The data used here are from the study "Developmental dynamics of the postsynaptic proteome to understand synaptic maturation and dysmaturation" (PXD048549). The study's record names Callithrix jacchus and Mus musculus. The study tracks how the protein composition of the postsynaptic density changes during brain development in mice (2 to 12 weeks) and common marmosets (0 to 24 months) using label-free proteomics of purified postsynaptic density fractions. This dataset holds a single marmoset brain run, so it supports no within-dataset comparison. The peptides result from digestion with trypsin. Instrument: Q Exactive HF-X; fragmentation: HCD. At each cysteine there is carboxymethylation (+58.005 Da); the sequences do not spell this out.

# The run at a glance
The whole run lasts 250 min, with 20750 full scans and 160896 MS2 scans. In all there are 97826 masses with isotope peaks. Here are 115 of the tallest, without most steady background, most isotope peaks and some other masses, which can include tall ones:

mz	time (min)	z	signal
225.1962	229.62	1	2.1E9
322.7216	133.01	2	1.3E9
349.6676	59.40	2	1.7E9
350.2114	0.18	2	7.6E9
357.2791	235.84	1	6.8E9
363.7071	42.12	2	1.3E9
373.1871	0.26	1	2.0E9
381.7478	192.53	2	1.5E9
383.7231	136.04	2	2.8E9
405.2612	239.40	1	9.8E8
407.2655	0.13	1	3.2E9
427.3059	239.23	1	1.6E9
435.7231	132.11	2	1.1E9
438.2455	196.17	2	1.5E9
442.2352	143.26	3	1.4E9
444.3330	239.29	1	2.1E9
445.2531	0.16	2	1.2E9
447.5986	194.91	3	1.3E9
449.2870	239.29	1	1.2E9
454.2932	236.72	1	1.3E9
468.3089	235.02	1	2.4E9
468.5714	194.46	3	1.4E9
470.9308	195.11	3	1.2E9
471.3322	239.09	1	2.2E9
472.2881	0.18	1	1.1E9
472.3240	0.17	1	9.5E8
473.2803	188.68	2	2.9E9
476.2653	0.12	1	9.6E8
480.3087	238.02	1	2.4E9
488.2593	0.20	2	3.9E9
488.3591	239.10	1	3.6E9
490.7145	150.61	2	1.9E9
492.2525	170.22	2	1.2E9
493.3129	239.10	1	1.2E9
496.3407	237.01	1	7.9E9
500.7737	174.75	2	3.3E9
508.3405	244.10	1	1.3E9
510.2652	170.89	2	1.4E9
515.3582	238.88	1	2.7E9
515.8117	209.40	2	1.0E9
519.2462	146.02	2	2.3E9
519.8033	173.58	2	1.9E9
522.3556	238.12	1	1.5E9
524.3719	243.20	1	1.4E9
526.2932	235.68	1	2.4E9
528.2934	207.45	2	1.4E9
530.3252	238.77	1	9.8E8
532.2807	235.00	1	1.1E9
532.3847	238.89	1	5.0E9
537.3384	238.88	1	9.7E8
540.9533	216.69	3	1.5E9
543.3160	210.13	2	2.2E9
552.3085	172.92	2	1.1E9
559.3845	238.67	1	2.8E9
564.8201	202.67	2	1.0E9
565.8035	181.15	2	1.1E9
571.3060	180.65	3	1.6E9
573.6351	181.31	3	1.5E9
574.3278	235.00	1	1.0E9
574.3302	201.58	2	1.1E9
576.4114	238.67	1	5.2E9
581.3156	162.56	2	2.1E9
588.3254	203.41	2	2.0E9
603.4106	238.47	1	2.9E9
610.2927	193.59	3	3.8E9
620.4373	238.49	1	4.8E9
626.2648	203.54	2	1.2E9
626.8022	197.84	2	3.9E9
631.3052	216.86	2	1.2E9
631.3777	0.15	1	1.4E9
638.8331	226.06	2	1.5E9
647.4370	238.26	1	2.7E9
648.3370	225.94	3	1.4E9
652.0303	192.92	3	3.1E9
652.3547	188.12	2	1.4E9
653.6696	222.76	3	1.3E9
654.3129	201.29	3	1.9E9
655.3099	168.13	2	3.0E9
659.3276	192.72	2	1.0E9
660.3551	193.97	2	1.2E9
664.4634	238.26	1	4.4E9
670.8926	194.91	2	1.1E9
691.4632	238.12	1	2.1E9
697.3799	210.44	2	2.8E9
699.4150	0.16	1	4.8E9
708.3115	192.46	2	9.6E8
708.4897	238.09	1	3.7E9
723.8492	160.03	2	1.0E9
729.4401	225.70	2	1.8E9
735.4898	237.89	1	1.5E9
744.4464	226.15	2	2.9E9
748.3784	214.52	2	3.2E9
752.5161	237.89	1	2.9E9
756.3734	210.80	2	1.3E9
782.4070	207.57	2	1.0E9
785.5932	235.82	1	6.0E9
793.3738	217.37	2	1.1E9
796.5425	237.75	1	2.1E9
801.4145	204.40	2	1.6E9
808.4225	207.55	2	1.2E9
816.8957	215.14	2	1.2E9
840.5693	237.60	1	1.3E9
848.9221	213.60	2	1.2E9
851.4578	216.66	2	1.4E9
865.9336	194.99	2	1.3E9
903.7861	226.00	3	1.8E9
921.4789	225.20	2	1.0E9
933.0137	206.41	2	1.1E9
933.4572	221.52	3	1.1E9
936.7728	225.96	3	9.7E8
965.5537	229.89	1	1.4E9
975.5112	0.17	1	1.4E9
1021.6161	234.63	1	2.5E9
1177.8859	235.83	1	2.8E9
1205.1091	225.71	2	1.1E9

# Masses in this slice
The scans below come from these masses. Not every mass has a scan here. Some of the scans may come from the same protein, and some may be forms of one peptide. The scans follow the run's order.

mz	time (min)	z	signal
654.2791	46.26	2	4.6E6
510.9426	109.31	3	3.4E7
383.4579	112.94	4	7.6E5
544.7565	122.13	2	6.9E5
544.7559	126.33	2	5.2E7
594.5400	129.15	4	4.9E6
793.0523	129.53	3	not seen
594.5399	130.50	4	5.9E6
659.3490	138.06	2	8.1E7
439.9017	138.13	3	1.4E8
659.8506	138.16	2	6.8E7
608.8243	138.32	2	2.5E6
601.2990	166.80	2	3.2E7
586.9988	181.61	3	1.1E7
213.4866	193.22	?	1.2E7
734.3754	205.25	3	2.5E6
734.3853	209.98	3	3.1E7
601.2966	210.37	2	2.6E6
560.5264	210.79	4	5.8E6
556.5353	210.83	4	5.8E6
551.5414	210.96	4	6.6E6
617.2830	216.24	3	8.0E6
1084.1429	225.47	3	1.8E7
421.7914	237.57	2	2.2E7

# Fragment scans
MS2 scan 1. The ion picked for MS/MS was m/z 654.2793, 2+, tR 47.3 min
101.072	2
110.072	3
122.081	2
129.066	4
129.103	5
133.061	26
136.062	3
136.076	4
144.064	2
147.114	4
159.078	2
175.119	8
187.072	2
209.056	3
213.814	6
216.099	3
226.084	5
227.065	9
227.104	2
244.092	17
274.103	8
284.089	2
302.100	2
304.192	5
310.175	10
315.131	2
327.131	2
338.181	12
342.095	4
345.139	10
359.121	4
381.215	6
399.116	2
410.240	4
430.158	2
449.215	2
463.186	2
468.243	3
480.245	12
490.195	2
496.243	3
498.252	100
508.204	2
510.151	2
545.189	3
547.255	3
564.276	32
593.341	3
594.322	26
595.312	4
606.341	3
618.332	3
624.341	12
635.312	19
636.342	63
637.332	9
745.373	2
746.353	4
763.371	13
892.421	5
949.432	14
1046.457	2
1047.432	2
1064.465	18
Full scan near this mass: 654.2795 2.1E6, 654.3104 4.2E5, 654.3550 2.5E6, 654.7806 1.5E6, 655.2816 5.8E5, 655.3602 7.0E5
Leading candidate: DQDGEQAPEYR
Match probability: 0.99
Protein: Myelin-oligodendrocyte glycoprotein (MOG, Q29ZQ1)
Matched peaks: 175.12 is y1, 338.18 is y2, 564.28 is y4, 635.31 is y5, 763.37 is y6, 892.42 is y7, 949.43 is y8, 1064.47 is y9, 244.09 is b2, 359.12 is b3, 545.19 is b5, 449.22 is y3-H2O, 547.26 is y4-NH3, 746.35 is y6-NH3, 1046.46 is y9-H2O, 1047.43 is y9-NH3, 226.08 is b2-H2O, 227.07 is b2-NH3, 342.10 is b3-NH3, 399.12 is b4-NH3, 216.10 is a2, 284.09 is DGE-H2O internal, 302.10 is DGE internal, 315.13 is GEQ internal, 430.16 is QDGE internal, 101.07 is imm Q, 136.08 is imm Y

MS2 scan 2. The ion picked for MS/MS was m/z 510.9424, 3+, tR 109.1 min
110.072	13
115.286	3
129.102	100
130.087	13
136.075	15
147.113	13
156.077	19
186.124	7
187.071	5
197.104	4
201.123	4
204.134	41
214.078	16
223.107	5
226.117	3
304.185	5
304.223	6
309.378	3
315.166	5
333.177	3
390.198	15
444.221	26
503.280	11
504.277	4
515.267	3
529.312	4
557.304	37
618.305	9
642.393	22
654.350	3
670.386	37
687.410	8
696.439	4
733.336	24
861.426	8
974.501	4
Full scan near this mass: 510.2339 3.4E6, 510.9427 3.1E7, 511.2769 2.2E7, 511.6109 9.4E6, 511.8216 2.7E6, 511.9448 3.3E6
Leading candidate: GRTELLKDDIGEGK
Match probability: 0.99
Protein: Myelin-oligodendrocyte glycoprotein (MOG, Q29ZQ1)
Matched peaks: 147.11 is y1, 204.13 is y2, 333.18 is y3, 390.20 is y4, 503.28 is y5, 618.31 is y6, 733.34 is y7, 861.43 is y8, 974.50 is y9, 444.22 is b4, 557.30 is b5, 670.39 is b6, 129.10 is y1-H2O, 130.09 is y1-NH3, 186.12 is y2-H2O, 315.17 is y3-H2O, 197.10 is b2-NH3, 529.31 is a5, 642.39 is a6, 187.07 is GE internal

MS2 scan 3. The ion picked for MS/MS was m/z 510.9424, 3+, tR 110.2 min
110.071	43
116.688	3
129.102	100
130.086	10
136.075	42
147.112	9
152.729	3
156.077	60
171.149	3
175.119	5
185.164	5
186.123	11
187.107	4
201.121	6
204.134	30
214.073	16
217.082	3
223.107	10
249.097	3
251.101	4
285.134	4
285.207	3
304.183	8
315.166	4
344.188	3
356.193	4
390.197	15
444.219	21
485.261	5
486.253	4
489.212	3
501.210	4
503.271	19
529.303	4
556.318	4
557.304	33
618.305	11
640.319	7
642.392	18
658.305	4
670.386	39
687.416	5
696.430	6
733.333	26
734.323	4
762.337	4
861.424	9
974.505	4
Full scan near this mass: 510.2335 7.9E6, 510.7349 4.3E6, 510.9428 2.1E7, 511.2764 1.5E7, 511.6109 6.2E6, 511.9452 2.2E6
The same precursor as scan 2. Recurring here: scan 2's b6, y1, y2, y4, y6, y7, y8 and y9.
Leading candidate: GRTELLKDDIGEGK
Match probability: 0.99
Protein: Myelin-oligodendrocyte glycoprotein (MOG, Q29ZQ1)
Matched peaks: 147.11 is y1, 204.13 is y2, 390.20 is y4, 618.31 is y6, 733.33 is y7, 861.42 is y8, 974.51 is y9, 444.22 is b4, 557.30 is b5, 670.39 is b6, 129.10 is y1-H2O, 130.09 is y1-NH3, 186.12 is y2-H2O, 187.11 is y2-NH3, 315.17 is y3-H2O, 486.25 is y5-NH3, 642.39 is a6

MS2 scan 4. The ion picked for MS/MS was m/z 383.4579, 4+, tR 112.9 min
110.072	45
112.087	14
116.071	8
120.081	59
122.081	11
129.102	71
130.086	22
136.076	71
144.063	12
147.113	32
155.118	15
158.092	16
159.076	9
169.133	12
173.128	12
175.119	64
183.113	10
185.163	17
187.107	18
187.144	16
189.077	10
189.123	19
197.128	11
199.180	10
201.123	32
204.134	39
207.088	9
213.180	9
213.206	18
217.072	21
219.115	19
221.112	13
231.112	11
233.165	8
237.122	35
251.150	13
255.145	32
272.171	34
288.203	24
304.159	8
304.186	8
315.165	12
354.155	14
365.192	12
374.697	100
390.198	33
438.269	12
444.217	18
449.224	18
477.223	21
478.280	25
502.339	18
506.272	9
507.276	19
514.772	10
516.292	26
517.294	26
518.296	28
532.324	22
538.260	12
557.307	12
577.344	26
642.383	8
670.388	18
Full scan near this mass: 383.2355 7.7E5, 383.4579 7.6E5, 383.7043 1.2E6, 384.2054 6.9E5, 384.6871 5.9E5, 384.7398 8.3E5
Same neutral mass as scan 2, in a different charge state, but 4 min later. Recurring here: scan 2's b4, b5, b6, y1, y2 and y4.
Leading candidate: GRTELLKDDIGEGK
Match probability: 0.99
Protein: Myelin-oligodendrocyte glycoprotein (MOG, Q29ZQ1)
Matched peaks: 147.11 is y1, 204.13 is y2, 390.20 is y4, 158.09 is b3(2+), 444.22 is b4, 557.31 is b5, 670.39 is b6, 514.77 is b9(2+), 129.10 is y1-H2O, 130.09 is y1-NH3, 187.11 is y2-NH3, 315.17 is y3-H2O, 112.09 is imm R-NH3

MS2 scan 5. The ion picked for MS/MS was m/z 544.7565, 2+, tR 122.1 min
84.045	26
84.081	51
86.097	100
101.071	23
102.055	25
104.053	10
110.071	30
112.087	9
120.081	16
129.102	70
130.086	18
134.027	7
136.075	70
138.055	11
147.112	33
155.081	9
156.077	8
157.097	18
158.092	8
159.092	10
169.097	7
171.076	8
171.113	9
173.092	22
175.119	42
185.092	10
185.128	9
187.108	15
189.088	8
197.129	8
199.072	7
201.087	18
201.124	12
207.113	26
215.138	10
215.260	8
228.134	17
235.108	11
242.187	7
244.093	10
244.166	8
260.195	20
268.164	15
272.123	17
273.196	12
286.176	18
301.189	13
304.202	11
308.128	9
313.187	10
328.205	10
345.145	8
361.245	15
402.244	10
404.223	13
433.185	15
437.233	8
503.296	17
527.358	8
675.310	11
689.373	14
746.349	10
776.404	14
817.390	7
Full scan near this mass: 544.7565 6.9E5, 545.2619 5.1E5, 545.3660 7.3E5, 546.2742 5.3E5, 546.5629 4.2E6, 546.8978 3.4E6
Leading candidate: VGDAAELPCR
Match probability: 0.85
Protein: Myelin-oligodendrocyte glycoprotein (MOG, Q29ZQ1)
Matched peaks: 175.12 is y1, 433.19 is y3, 675.31 is y5, 746.35 is y6, 817.39 is y7, 157.10 is b2, 272.12 is b3, 158.09 is y1-NH3, 129.10 is a2, 244.09 is GDA internal, 84.05 is imm E-H2O, 86.10 is imm L/I, 102.06 is imm E, 112.09 is imm R-NH3

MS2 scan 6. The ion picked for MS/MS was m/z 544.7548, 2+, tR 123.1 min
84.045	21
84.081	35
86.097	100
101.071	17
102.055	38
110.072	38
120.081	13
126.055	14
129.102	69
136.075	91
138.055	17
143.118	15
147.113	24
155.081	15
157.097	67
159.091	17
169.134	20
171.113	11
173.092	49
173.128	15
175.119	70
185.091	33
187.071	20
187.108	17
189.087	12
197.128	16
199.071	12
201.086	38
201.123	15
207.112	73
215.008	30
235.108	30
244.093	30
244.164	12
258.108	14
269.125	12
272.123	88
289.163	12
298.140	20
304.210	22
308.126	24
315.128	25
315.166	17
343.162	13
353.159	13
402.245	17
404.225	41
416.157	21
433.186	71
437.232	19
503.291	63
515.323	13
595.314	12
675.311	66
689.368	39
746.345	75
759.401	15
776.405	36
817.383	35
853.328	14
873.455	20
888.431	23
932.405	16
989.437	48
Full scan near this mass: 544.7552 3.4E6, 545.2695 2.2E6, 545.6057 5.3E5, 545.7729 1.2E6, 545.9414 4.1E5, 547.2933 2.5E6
The same precursor as scan 5. Recurring here: scan 5's b2, b3, y1, y3, y5, y6 and y7.
Leading candidate: VGDAAELPCR
Match probability: 0.99
Protein: Myelin-oligodendrocyte glycoprotein (MOG, Q29ZQ1)
Matched peaks: 175.12 is y1, 433.19 is y3, 675.31 is y5, 746.35 is y6, 817.38 is y7, 932.41 is y8, 989.44 is y9, 157.10 is b2, 272.12 is b3, 343.16 is b4, 416.16 is y3-NH3, 129.10 is a2, 315.17 is a4, 244.09 is GDA internal, 258.11 is DAA internal, 315.13 is GDAA internal, 84.05 is imm E-H2O, 86.10 is imm L/I, 102.06 is imm E

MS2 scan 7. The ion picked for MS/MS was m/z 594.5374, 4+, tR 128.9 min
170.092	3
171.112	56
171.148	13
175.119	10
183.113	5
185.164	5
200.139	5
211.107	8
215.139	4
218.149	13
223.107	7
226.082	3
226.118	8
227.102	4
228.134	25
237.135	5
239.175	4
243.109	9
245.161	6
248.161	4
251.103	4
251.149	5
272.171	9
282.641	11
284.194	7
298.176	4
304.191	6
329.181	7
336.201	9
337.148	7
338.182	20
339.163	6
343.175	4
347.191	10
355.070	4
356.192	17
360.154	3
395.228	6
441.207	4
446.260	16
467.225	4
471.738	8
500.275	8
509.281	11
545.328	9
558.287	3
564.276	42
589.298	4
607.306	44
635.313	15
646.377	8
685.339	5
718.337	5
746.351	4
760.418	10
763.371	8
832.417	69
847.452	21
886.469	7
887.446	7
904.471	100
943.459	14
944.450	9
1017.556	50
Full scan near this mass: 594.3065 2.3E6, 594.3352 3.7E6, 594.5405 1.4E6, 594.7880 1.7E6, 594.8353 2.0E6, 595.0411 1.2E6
Against scan 1, the neutral mass is about 1067.58 Da heavier. Recurring here: scan 1's y1, y2, y4, y5 and y6.
Leading candidate: VVHLYRN[Deamidated]GKDQDGEQAPEYR
Match probability: 0.75
Protein: Myelin-oligodendrocyte glycoprotein (MOG, Q29ZQ1), if the peptide is right
Matched peaks: 175.12 is y1, 338.18 is y2, 467.23 is y3, 564.28 is y4, 282.64 is y4(2+), 635.31 is y5, 763.37 is y6, 336.20 is b3, 746.35 is y6-NH3, 171.15 is a2

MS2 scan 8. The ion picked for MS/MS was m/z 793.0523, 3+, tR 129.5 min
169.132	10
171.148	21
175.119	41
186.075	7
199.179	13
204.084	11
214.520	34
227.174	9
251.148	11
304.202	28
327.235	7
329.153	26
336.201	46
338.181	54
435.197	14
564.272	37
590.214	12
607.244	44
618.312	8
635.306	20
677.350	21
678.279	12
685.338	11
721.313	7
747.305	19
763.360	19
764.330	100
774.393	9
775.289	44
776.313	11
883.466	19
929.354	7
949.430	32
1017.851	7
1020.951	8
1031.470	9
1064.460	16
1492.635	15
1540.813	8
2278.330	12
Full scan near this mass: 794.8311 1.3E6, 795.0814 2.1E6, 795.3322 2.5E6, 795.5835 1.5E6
Leading candidate: VVHLYRN[Deamidated]GKDQDGEQAPEYR at M+2
Match probability: 0.90
Protein: Myelin-oligodendrocyte glycoprotein (MOG, Q29ZQ1)
Matched peaks: 175.12 is y1, 338.18 is y2, 564.27 is y4, 635.31 is y5, 763.36 is y6, 949.43 is y8, 1064.46 is y9, 1492.64 is y13, 336.20 is b3, 883.47 is b7, 171.15 is a2, 329.15 is RN[Deamidated]G internal, 435.20 is YRN[Deamidated] internal

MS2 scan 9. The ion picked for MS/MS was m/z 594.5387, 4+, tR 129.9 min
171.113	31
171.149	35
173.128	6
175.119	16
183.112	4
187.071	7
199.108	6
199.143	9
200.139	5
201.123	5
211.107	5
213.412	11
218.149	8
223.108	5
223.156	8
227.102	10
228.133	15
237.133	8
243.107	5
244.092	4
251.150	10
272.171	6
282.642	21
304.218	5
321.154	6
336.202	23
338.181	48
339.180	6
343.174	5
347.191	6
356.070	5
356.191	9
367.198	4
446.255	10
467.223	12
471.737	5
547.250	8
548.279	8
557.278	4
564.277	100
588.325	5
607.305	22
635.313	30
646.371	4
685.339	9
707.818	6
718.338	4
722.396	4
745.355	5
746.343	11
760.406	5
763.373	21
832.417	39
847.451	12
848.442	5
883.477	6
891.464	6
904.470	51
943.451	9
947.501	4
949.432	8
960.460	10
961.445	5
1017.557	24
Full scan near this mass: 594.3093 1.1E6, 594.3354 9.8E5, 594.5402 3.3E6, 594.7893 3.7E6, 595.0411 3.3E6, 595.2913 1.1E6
Against scan 1, this peptide measures about 1067.58 Da heavier. Shared peaks include scan 1's y1, y2, y4, y5, y6 and y8.
Leading candidate: VVHLYRN[Deamidated]GKDQDGEQAPEYR
Match probability: 0.95
Protein: Myelin-oligodendrocyte glycoprotein (MOG, Q29ZQ1)
Matched peaks: 175.12 is y1, 338.18 is y2, 467.22 is y3, 564.28 is y4, 282.64 is y4(2+), 635.31 is y5, 763.37 is y6, 949.43 is y8, 199.14 is b2, 336.20 is b3, 883.48 is b7, 321.15 is y2-NH3, 547.25 is y4-NH3, 745.36 is y6-H2O, 746.34 is y6-NH3, 171.15 is a2, 187.07 is GE internal, 199.11 is PE-CO internal, 223.16 is HL-CO internal, 227.10 is PE internal, 237.13 is VH internal, 244.09 is DQ internal, 251.15 is HL internal, 548.28 is LYRN[Deamidated] internal

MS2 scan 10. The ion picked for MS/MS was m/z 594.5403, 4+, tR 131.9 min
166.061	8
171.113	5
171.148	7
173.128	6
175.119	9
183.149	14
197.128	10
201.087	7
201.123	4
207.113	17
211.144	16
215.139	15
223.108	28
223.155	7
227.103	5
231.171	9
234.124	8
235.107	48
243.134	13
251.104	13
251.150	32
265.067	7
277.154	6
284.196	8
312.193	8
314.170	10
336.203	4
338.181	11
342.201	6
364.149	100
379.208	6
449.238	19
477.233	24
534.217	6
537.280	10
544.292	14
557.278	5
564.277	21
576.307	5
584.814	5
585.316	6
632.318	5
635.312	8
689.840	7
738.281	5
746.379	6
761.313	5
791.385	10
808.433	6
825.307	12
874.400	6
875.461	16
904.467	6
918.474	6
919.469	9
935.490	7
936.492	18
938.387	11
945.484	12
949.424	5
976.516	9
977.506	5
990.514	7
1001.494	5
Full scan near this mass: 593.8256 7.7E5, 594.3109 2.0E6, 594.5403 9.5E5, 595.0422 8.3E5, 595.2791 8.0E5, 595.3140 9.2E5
The same precursor as scan 9, but 2 min later. Shared peaks include that scan's b3, y1, y2, y4 and y5.
Leading candidate: VVHLYRN[Deamidated]GKDQDGEQAPEYR
Match probability: 0.75
Protein: Myelin-oligodendrocyte glycoprotein (MOG, Q29ZQ1), if the peptide is right
Matched peaks: 175.12 is y1, 338.18 is y2, 564.28 is y4, 635.31 is y5, 336.20 is b3, 314.17 is b8(3+), 874.40 is y7-H2O, 171.15 is a2

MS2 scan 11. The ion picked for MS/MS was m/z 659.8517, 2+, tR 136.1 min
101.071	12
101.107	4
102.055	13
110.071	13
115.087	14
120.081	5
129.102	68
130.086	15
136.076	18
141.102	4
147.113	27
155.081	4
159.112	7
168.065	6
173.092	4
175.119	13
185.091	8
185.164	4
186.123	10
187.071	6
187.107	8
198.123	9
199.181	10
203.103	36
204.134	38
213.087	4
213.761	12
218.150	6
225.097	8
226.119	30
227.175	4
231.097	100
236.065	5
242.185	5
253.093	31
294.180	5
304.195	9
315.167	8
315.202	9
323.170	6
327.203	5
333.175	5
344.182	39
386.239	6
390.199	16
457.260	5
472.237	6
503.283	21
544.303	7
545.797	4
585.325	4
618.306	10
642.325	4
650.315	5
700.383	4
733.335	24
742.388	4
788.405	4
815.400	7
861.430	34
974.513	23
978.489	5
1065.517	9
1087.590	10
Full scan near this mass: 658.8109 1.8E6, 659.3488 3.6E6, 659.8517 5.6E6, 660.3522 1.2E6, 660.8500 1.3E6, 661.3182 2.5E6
Leading candidate: TELLKDDIGEGK at M+1
Match probability: 0.99
Protein: Myelin-oligodendrocyte glycoprotein (MOG, Q29ZQ1)
Matched peaks: 147.11 is y1, 204.13 is y2, 333.18 is y3, 390.20 is y4, 503.28 is y5, 618.31 is y6, 733.34 is y7, 861.43 is y8, 974.51 is y9, 1087.59 is y10, 544.30 is y10(2+), 231.10 is b2, 344.18 is b3, 457.26 is b4, 700.38 is b6, 815.40 is b7, 129.10 is y1-H2O, 130.09 is y1-NH3, 186.12 is y2-H2O, 187.11 is y2-NH3, 315.17 is y3-H2O, 213.09 is b2-H2O, 203.10 is a2, 187.07 is GE internal, 199.18 is LL-CO internal, 227.18 is LL internal, 242.19 is LK internal, 472.24 is LKDD internal, 101.11 is imm K, 102.06 is imm E

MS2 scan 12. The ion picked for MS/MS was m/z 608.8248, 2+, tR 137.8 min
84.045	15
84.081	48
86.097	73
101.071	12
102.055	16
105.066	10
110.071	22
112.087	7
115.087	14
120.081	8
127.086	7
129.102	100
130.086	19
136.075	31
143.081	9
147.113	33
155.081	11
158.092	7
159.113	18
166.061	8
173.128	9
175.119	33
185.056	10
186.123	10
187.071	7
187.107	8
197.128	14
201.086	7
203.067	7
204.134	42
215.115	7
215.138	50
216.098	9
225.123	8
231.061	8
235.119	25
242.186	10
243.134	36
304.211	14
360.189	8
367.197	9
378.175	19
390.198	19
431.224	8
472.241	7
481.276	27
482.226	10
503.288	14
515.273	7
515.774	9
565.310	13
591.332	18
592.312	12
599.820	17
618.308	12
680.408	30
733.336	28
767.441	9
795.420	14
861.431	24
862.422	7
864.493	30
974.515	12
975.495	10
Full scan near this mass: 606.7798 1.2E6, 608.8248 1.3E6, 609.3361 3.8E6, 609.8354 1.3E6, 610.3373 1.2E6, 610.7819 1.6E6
Compared with scan 4, the neutral mass is about 314.17 Da lighter. Recurring here: that scan's y1, y2 and y4. Shifted by that mass: scan 4's b5 to 243.13 (b2 here).
Leading candidate: ELLKDDIGEGK
Match probability: 0.99
Protein: Myelin-oligodendrocyte glycoprotein (MOG, Q29ZQ1)
Matched peaks: 147.11 is y1, 204.13 is y2, 390.20 is y4, 618.31 is y6, 733.34 is y7, 861.43 is y8, 974.52 is y9, 243.13 is b2, 129.10 is y1-H2O, 130.09 is y1-NH3, 186.12 is y2-H2O, 187.11 is y2-NH3, 225.12 is b2-H2O, 102.06 is a1, 215.14 is a2, 599.82 is precursor-H2O(2+), 472.24 is LKDD internal, 84.05 is imm E-H2O, 84.08 is imm K-NH3, 86.10 is imm L/I

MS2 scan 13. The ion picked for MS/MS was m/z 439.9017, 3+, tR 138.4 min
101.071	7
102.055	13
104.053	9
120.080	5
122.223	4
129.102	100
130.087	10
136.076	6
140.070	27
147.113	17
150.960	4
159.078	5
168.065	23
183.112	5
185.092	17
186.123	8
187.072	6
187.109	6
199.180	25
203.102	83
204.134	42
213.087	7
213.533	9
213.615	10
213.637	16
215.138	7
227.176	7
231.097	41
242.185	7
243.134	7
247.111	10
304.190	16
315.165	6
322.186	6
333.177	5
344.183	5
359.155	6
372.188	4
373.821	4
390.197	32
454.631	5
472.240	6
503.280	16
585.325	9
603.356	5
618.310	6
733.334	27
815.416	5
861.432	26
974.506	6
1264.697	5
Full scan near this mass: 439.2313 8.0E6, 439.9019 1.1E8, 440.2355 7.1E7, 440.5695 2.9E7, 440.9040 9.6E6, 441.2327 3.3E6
Relative to scan 12, this peptide measures about 101.05 Da heavier. Recurring here: that scan's y1, y2, y4, y6, y7, y8 and y9. Shifted by that mass: that scan's b2 to 344.18 (b3 here).
Leading candidate: TELLKDDIGEGK
Match probability: 0.99
Protein: Myelin-oligodendrocyte glycoprotein (MOG, Q29ZQ1)
Matched peaks: 147.11 is y1, 204.13 is y2, 333.18 is y3, 390.20 is y4, 503.28 is y5, 618.31 is y6, 733.33 is y7, 861.43 is y8, 974.51 is y9, 231.10 is b2, 344.18 is b3, 815.42 is b7, 129.10 is y1-H2O, 130.09 is y1-NH3, 186.12 is y2-H2O, 187.11 is y2-NH3, 315.17 is y3-H2O, 372.19 is y4-H2O, 213.09 is b2-H2O, 203.10 is a2, 159.08 is GE-CO internal, 187.07 is GE internal, 199.18 is LL-CO internal, 215.14 is EL-CO internal, 227.18 is LL internal, 242.19 is LK internal, 243.13 is EL internal, 359.16 is KDD internal, 472.24 is LKDD internal, 102.06 is imm E

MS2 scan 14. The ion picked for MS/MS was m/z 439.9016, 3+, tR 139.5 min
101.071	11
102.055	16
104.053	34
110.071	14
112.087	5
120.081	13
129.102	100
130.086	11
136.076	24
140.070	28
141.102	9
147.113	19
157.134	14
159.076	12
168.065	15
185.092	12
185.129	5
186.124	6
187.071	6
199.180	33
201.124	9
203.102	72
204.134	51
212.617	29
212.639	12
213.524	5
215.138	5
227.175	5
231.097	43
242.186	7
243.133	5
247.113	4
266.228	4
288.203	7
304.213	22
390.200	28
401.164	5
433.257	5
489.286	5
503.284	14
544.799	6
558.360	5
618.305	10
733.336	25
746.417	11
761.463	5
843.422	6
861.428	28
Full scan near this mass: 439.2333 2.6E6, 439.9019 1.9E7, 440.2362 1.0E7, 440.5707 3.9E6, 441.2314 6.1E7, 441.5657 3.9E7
The same precursor as scan 13. Recurring here: that scan's b2, y1, y2, y4, y5, y6, y7 and y8.
Leading candidate: TELLKDDIGEGK
Match probability: 0.99
Protein: Myelin-oligodendrocyte glycoprotein (MOG, Q29ZQ1)
Matched peaks: 147.11 is y1, 204.13 is y2, 390.20 is y4, 503.28 is y5, 618.31 is y6, 733.34 is y7, 861.43 is y8, 231.10 is b2, 129.10 is y1-H2O, 130.09 is y1-NH3, 186.12 is y2-H2O, 843.42 is y8-H2O, 203.10 is a2, 401.16 is DDIG internal, 102.06 is imm E

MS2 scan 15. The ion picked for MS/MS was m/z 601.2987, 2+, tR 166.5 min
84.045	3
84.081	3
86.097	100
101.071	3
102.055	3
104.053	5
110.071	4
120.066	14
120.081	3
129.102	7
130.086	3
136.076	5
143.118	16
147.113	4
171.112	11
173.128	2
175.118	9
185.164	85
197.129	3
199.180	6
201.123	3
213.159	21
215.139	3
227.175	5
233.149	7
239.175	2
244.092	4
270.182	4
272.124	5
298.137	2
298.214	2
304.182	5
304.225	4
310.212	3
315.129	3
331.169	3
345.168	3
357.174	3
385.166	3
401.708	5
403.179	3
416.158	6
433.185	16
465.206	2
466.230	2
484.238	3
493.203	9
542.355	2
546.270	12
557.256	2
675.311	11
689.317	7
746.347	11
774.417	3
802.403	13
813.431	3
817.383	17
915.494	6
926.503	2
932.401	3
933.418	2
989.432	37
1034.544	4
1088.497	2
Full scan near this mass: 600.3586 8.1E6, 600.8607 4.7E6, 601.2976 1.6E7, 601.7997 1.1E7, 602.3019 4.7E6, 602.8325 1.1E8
Relative to scan 5, this peptide measures about 113.08 Da heavier. Recurring here: scan 5's y1, y3, y5, y6 and y7. Shifted by that mass: scan 5's b2 to 270.18 (b3 here).
Leading candidate: LVGDAAELPCR
Match probability: 0.99
Protein: Myelin-oligodendrocyte glycoprotein (MOG, Q29ZQ1)
Matched peaks: 175.12 is y1, 433.19 is y3, 546.27 is y4, 675.31 is y5, 746.35 is y6, 817.38 is y7, 989.43 is y9, 1088.50 is y10, 213.16 is b2, 270.18 is b3, 416.16 is y3-NH3, 185.16 is a2, 244.09 is GDA internal, 272.12 is VGD internal, 315.13 is GDAA internal, 84.05 is imm E-H2O, 86.10 is imm L/I, 102.06 is imm E

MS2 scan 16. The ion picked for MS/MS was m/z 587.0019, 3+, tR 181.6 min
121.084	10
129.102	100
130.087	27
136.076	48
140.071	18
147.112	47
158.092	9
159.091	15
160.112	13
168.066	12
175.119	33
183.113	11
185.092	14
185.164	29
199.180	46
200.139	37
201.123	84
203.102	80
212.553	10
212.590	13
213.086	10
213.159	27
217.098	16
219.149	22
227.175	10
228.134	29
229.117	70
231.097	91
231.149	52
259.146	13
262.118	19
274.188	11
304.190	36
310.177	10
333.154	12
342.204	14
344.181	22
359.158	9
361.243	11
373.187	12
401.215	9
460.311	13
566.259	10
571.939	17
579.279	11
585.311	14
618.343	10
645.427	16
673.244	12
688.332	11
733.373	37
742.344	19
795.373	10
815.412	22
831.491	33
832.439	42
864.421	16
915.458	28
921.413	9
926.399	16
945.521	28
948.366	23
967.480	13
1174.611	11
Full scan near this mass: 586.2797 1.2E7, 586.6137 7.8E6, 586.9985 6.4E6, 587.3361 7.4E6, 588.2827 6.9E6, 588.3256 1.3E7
Compared with scan 13, this peptide measures about 441.30 Da heavier. The peaks in common include that scan's b2, b3, b7 and y1. Shifted by that mass: that scan's y2 to 645.43 (y6 here), y4 to 831.49 (y8 here).
Leading candidate: TELLKDDIGEGKVTLK
Match probability: 0.99
Protein: Myelin-oligodendrocyte glycoprotein (MOG, Q29ZQ1)
Matched peaks: 147.11 is y1, 361.24 is y3, 460.31 is y4, 645.43 is y6, 831.49 is y8, 231.10 is b2, 344.18 is b3, 815.41 is b7, 129.10 is y1-H2O, 130.09 is y1-NH3, 213.09 is b2-H2O, 203.10 is a2
Another precursor seems to contribute: DLIVDQTIEK/2 at m/z 587.32, with 229.12 is b2, 342.20 is b3, 618.34 is y5, 733.37 is y6, 832.44 is y7, 945.52 is y8

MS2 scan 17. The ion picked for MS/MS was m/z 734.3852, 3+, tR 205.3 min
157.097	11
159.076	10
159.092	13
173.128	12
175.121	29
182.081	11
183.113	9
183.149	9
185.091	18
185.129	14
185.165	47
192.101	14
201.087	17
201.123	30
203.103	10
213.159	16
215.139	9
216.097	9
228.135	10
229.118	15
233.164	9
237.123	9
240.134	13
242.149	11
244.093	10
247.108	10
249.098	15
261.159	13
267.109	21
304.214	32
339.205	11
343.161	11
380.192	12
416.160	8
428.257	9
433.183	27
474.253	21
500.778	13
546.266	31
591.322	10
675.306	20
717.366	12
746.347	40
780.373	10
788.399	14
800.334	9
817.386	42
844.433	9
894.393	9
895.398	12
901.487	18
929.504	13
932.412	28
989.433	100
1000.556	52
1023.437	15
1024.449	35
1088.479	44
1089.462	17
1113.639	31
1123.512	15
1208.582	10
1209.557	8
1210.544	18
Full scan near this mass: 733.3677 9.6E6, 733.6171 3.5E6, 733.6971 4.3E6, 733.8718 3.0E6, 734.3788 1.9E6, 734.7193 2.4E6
Compared with scan 15, the neutral mass is about 999.55 Da heavier. Recurring here: that scan's y1, y3, y4, y5, y6, y7 and y9.
Leading candidate: VIGPSHPIQALVGDAAELPCR
Match probability: 0.99
Protein: Myelin-oligodendrocyte glycoprotein (MOG, Q29ZQ1)
Matched peaks: 175.12 is y1, 433.18 is y3, 546.27 is y4, 675.31 is y5, 746.35 is y6, 817.39 is y7, 932.41 is y8, 989.43 is y9, 213.16 is b2, 591.32 is b6, 929.50 is b9, 1000.56 is b10, 500.78 is b10(2+), 1113.64 is b11, 416.16 is y3-NH3, 185.17 is a2, 157.10 is VG internal, 185.09 is PS internal, 185.13 is AL internal, 201.09 is AE internal, 242.15 is IQ internal, 244.09 is GDA internal, 343.16 is VGDA internal

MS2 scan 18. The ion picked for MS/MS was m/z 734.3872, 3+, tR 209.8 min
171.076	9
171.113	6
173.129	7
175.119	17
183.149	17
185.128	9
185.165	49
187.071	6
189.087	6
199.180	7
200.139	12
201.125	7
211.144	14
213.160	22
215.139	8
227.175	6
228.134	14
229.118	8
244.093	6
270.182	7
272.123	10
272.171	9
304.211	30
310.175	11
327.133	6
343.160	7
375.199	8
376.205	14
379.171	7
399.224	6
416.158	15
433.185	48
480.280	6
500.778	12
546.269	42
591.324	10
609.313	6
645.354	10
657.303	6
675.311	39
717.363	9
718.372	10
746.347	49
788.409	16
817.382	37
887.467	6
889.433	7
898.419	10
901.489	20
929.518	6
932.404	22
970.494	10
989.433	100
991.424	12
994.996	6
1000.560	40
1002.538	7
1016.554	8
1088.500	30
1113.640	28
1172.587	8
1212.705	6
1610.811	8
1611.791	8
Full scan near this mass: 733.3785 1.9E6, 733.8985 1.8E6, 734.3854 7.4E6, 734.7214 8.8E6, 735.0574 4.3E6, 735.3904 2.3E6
The same precursor as scan 17, but 5 min later. Recurring here: that scan's y1, y3, y4, y5, y6, y7, y8 and y9.
Leading candidate: VIGPSHPIQALVGDAAELPCR
Match probability: 0.99
Protein: Myelin-oligodendrocyte glycoprotein (MOG, Q29ZQ1)
Matched peaks: 175.12 is y1, 433.19 is y3, 546.27 is y4, 675.31 is y5, 746.35 is y6, 817.38 is y7, 932.40 is y8, 989.43 is y9, 1088.50 is y10, 1610.81 is y15, 995.00 is y19(2+), 213.16 is b2, 270.18 is b3, 591.32 is b6, 929.52 is b9, 1000.56 is b10, 500.78 is b10(2+), 1113.64 is b11, 1212.71 is b12, 416.16 is y3-NH3, 657.30 is y5-H2O, 185.17 is a2, 171.11 is IG internal, 183.15 is PI-CO internal, 185.13 is AL internal, 187.07 is DA internal, 211.14 is PI internal, 244.09 is GDA internal, 272.12 is VGD internal, 343.16 is VGDA internal, 379.17 is GPSH internal

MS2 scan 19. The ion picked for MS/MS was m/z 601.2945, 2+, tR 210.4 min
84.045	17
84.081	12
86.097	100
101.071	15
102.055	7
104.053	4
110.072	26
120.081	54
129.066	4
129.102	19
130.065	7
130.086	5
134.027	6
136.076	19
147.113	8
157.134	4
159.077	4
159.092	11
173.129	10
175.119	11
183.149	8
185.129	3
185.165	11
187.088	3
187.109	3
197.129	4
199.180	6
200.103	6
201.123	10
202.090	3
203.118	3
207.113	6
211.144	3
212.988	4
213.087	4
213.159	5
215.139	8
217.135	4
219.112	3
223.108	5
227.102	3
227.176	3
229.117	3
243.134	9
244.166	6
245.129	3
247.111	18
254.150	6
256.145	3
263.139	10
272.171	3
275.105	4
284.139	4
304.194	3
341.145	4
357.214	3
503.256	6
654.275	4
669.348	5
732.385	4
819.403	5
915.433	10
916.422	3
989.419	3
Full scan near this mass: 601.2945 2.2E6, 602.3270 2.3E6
Leading candidate: no peptide assigned

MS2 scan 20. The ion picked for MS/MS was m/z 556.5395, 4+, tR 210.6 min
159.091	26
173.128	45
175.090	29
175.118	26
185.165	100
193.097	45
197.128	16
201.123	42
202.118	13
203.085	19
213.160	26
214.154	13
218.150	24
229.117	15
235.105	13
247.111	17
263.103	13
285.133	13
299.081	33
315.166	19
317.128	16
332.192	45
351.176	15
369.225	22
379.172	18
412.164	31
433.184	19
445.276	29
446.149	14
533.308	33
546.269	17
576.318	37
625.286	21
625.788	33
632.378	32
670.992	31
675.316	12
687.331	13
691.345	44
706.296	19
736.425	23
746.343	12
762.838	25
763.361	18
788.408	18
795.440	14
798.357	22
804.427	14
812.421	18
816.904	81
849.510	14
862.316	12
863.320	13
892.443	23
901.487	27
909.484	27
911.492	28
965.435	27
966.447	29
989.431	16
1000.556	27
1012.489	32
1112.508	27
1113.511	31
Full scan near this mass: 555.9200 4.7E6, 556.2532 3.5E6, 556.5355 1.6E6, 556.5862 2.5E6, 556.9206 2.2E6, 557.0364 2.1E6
Leading candidate: VIGPSHPIQALVGDAAELPCR + a sodium ion in place of a proton (+21.982 Da) (site open)
Match probability: 0.40
Protein: Myelin-oligodendrocyte glycoprotein (MOG, Q29ZQ1), if the peptide is right
Matched peaks: 175.12 is y1, 433.18 is y3, 546.27 is y4, 675.32 is y5, 746.34 is y6, 816.90 is y15(2+), 670.99 is y19(3+), 213.16 is b2, 1000.56 is b10, 185.17 is a2, 379.17 is GPSH internal

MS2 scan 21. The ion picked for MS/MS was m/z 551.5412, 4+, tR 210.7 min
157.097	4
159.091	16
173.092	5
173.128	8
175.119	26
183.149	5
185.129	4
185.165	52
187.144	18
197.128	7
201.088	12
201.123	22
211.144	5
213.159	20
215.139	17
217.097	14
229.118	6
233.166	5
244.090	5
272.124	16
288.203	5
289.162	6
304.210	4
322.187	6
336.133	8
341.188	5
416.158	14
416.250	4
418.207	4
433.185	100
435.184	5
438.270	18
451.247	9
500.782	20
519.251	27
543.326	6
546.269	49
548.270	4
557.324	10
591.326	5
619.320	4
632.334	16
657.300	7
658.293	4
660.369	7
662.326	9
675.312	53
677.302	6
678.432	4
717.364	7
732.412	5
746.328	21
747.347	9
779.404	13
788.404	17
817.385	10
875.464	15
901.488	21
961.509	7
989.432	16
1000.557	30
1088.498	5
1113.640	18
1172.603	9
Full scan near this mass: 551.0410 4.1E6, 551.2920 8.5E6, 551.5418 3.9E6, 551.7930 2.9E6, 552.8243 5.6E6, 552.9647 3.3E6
Leading candidate: VIGPSHPIQALVGDAAELPCR at M+2
Match probability: 0.99
Protein: Myelin-oligodendrocyte glycoprotein (MOG, Q29ZQ1)
Matched peaks: 175.12 is y1, 336.13 is y2, 433.19 is y3, 217.10 is y3(2+), 546.27 is y4, 675.31 is y5, 817.39 is y7, 989.43 is y9, 1088.50 is y10, 213.16 is b2, 591.33 is b6, 1000.56 is b10, 500.78 is b10(2+), 1113.64 is b11, 557.32 is b11(2+), 416.16 is y3-NH3, 657.30 is y5-H2O, 185.17 is a2, 157.10 is VG internal, 173.09 is AE-CO internal, 183.15 is PI-CO internal, 185.13 is AL internal, 201.09 is AE internal, 211.14 is PI internal, 272.12 is VGD internal

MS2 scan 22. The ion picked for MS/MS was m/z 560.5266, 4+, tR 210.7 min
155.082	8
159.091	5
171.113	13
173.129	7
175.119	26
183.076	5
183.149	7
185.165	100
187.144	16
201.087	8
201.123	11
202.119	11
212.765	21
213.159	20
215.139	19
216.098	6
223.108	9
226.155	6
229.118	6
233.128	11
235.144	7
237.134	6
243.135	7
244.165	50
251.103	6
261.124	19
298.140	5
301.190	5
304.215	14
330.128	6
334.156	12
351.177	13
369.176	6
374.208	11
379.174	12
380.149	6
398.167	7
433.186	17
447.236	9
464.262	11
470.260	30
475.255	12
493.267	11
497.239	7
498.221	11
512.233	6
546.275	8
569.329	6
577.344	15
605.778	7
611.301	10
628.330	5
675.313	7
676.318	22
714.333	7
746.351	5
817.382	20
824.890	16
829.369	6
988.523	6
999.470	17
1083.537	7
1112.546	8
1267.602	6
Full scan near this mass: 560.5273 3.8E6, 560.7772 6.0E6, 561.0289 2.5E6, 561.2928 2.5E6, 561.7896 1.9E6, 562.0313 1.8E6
Leading candidate: VIGPSHPIQALVGDAAELPCR + a calcium ion in place of two protons (+37.947 Da) (site open)
Match probability: 0.40
Protein: Myelin-oligodendrocyte glycoprotein (MOG, Q29ZQ1), if the peptide is right
Matched peaks: 175.12 is y1, 433.19 is y3, 546.28 is y4, 675.31 is y5, 746.35 is y6, 817.38 is y7, 824.89 is y15(2+), 676.32 is y19(3+), 213.16 is b2, 185.17 is a2, 379.17 is GPSH internal

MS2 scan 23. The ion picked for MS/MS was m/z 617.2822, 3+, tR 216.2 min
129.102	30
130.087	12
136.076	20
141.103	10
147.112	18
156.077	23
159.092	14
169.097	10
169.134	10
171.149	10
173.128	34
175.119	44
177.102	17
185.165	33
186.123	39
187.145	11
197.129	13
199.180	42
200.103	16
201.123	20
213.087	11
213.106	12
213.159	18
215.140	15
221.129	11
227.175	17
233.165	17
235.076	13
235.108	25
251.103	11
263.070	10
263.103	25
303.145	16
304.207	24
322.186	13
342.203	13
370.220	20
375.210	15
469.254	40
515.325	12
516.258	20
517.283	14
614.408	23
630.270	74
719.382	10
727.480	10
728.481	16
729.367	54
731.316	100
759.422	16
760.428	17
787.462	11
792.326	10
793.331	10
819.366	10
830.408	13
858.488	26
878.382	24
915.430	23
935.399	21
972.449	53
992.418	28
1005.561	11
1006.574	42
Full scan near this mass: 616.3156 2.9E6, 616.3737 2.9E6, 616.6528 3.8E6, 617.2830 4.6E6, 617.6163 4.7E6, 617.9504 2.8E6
Leading candidate: NVRFPDEGGFTCFFR
Match probability: 0.99
Protein: Myelin-oligodendrocyte glycoprotein (MOG, Q29ZQ1)
Matched peaks: 175.12 is y1, 322.19 is y2, 469.25 is y3, 630.27 is y4, 731.32 is y5, 878.38 is y6, 935.40 is y7, 992.42 is y8, 370.22 is b3, 517.28 is b4, 729.37 is b6, 915.43 is b8, 972.45 is b9, 177.10 is b3-NH3(2+), 186.12 is a2, 213.09 is PD internal, 235.08 is TC-CO internal, 263.07 is TC internal, 516.26 is RFPD internal

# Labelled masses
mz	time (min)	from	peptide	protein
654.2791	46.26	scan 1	DQDGEQAPEYR	MOG
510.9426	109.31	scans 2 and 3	GRTELLKDDIGEGK	MOG
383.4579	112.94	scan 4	GRTELLKDDIGEGK	MOG
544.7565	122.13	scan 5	VGDAAELPCR	MOG
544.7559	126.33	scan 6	VGDAAELPCR	MOG
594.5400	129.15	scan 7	VVHLYRN[Deamidated]GKDQDGEQAPEYR (uncertain)	MOG, if the peptide is right
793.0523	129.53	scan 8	VVHLYRN[Deamidated]GKDQDGEQAPEYR at M+2	MOG
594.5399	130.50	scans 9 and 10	VVHLYRN[Deamidated]GKDQDGEQAPEYR	MOG
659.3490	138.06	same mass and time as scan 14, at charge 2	TELLKDDIGEGK	MOG
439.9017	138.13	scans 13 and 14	TELLKDDIGEGK	MOG
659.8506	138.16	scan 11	TELLKDDIGEGK at M+1	MOG
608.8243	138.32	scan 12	ELLKDDIGEGK	MOG
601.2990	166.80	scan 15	LVGDAAELPCR	MOG
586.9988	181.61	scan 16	TELLKDDIGEGKVTLK	MOG
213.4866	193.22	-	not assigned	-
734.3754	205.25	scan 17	VIGPSHPIQALVGDAAELPCR	MOG
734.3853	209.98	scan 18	VIGPSHPIQALVGDAAELPCR	MOG
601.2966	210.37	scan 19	not assigned	-
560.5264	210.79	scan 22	VIGPSHPIQALVGDAAELPCR + a calcium ion in place of two protons (+37.947 Da) (site open) (only a guess)	MOG, if the peptide is right
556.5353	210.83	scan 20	VIGPSHPIQALVGDAAELPCR plus a sodium ion in place of a proton (+21.982 Da), site not determined (only a guess)	MOG, if the peptide is right
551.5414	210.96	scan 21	VIGPSHPIQALVGDAAELPCR at M+2	MOG
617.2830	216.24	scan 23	NVRFPDEGGFTCFFR	MOG
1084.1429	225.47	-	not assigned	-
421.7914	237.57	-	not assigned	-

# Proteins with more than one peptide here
- Scans 1, 2, 3, 4, 5, 6, 8, 9, 11, 12, 13, 14, 15, 16, 17, 18, 21 and 23: 10 peptides of Myelin-oligodendrocyte glycoprotein (MOG, Q29ZQ1). These scans cover residues 32-52, 74-111 and 114-128 of its 245 residues. Scans 7, 10, 20 and 22 may belong here too.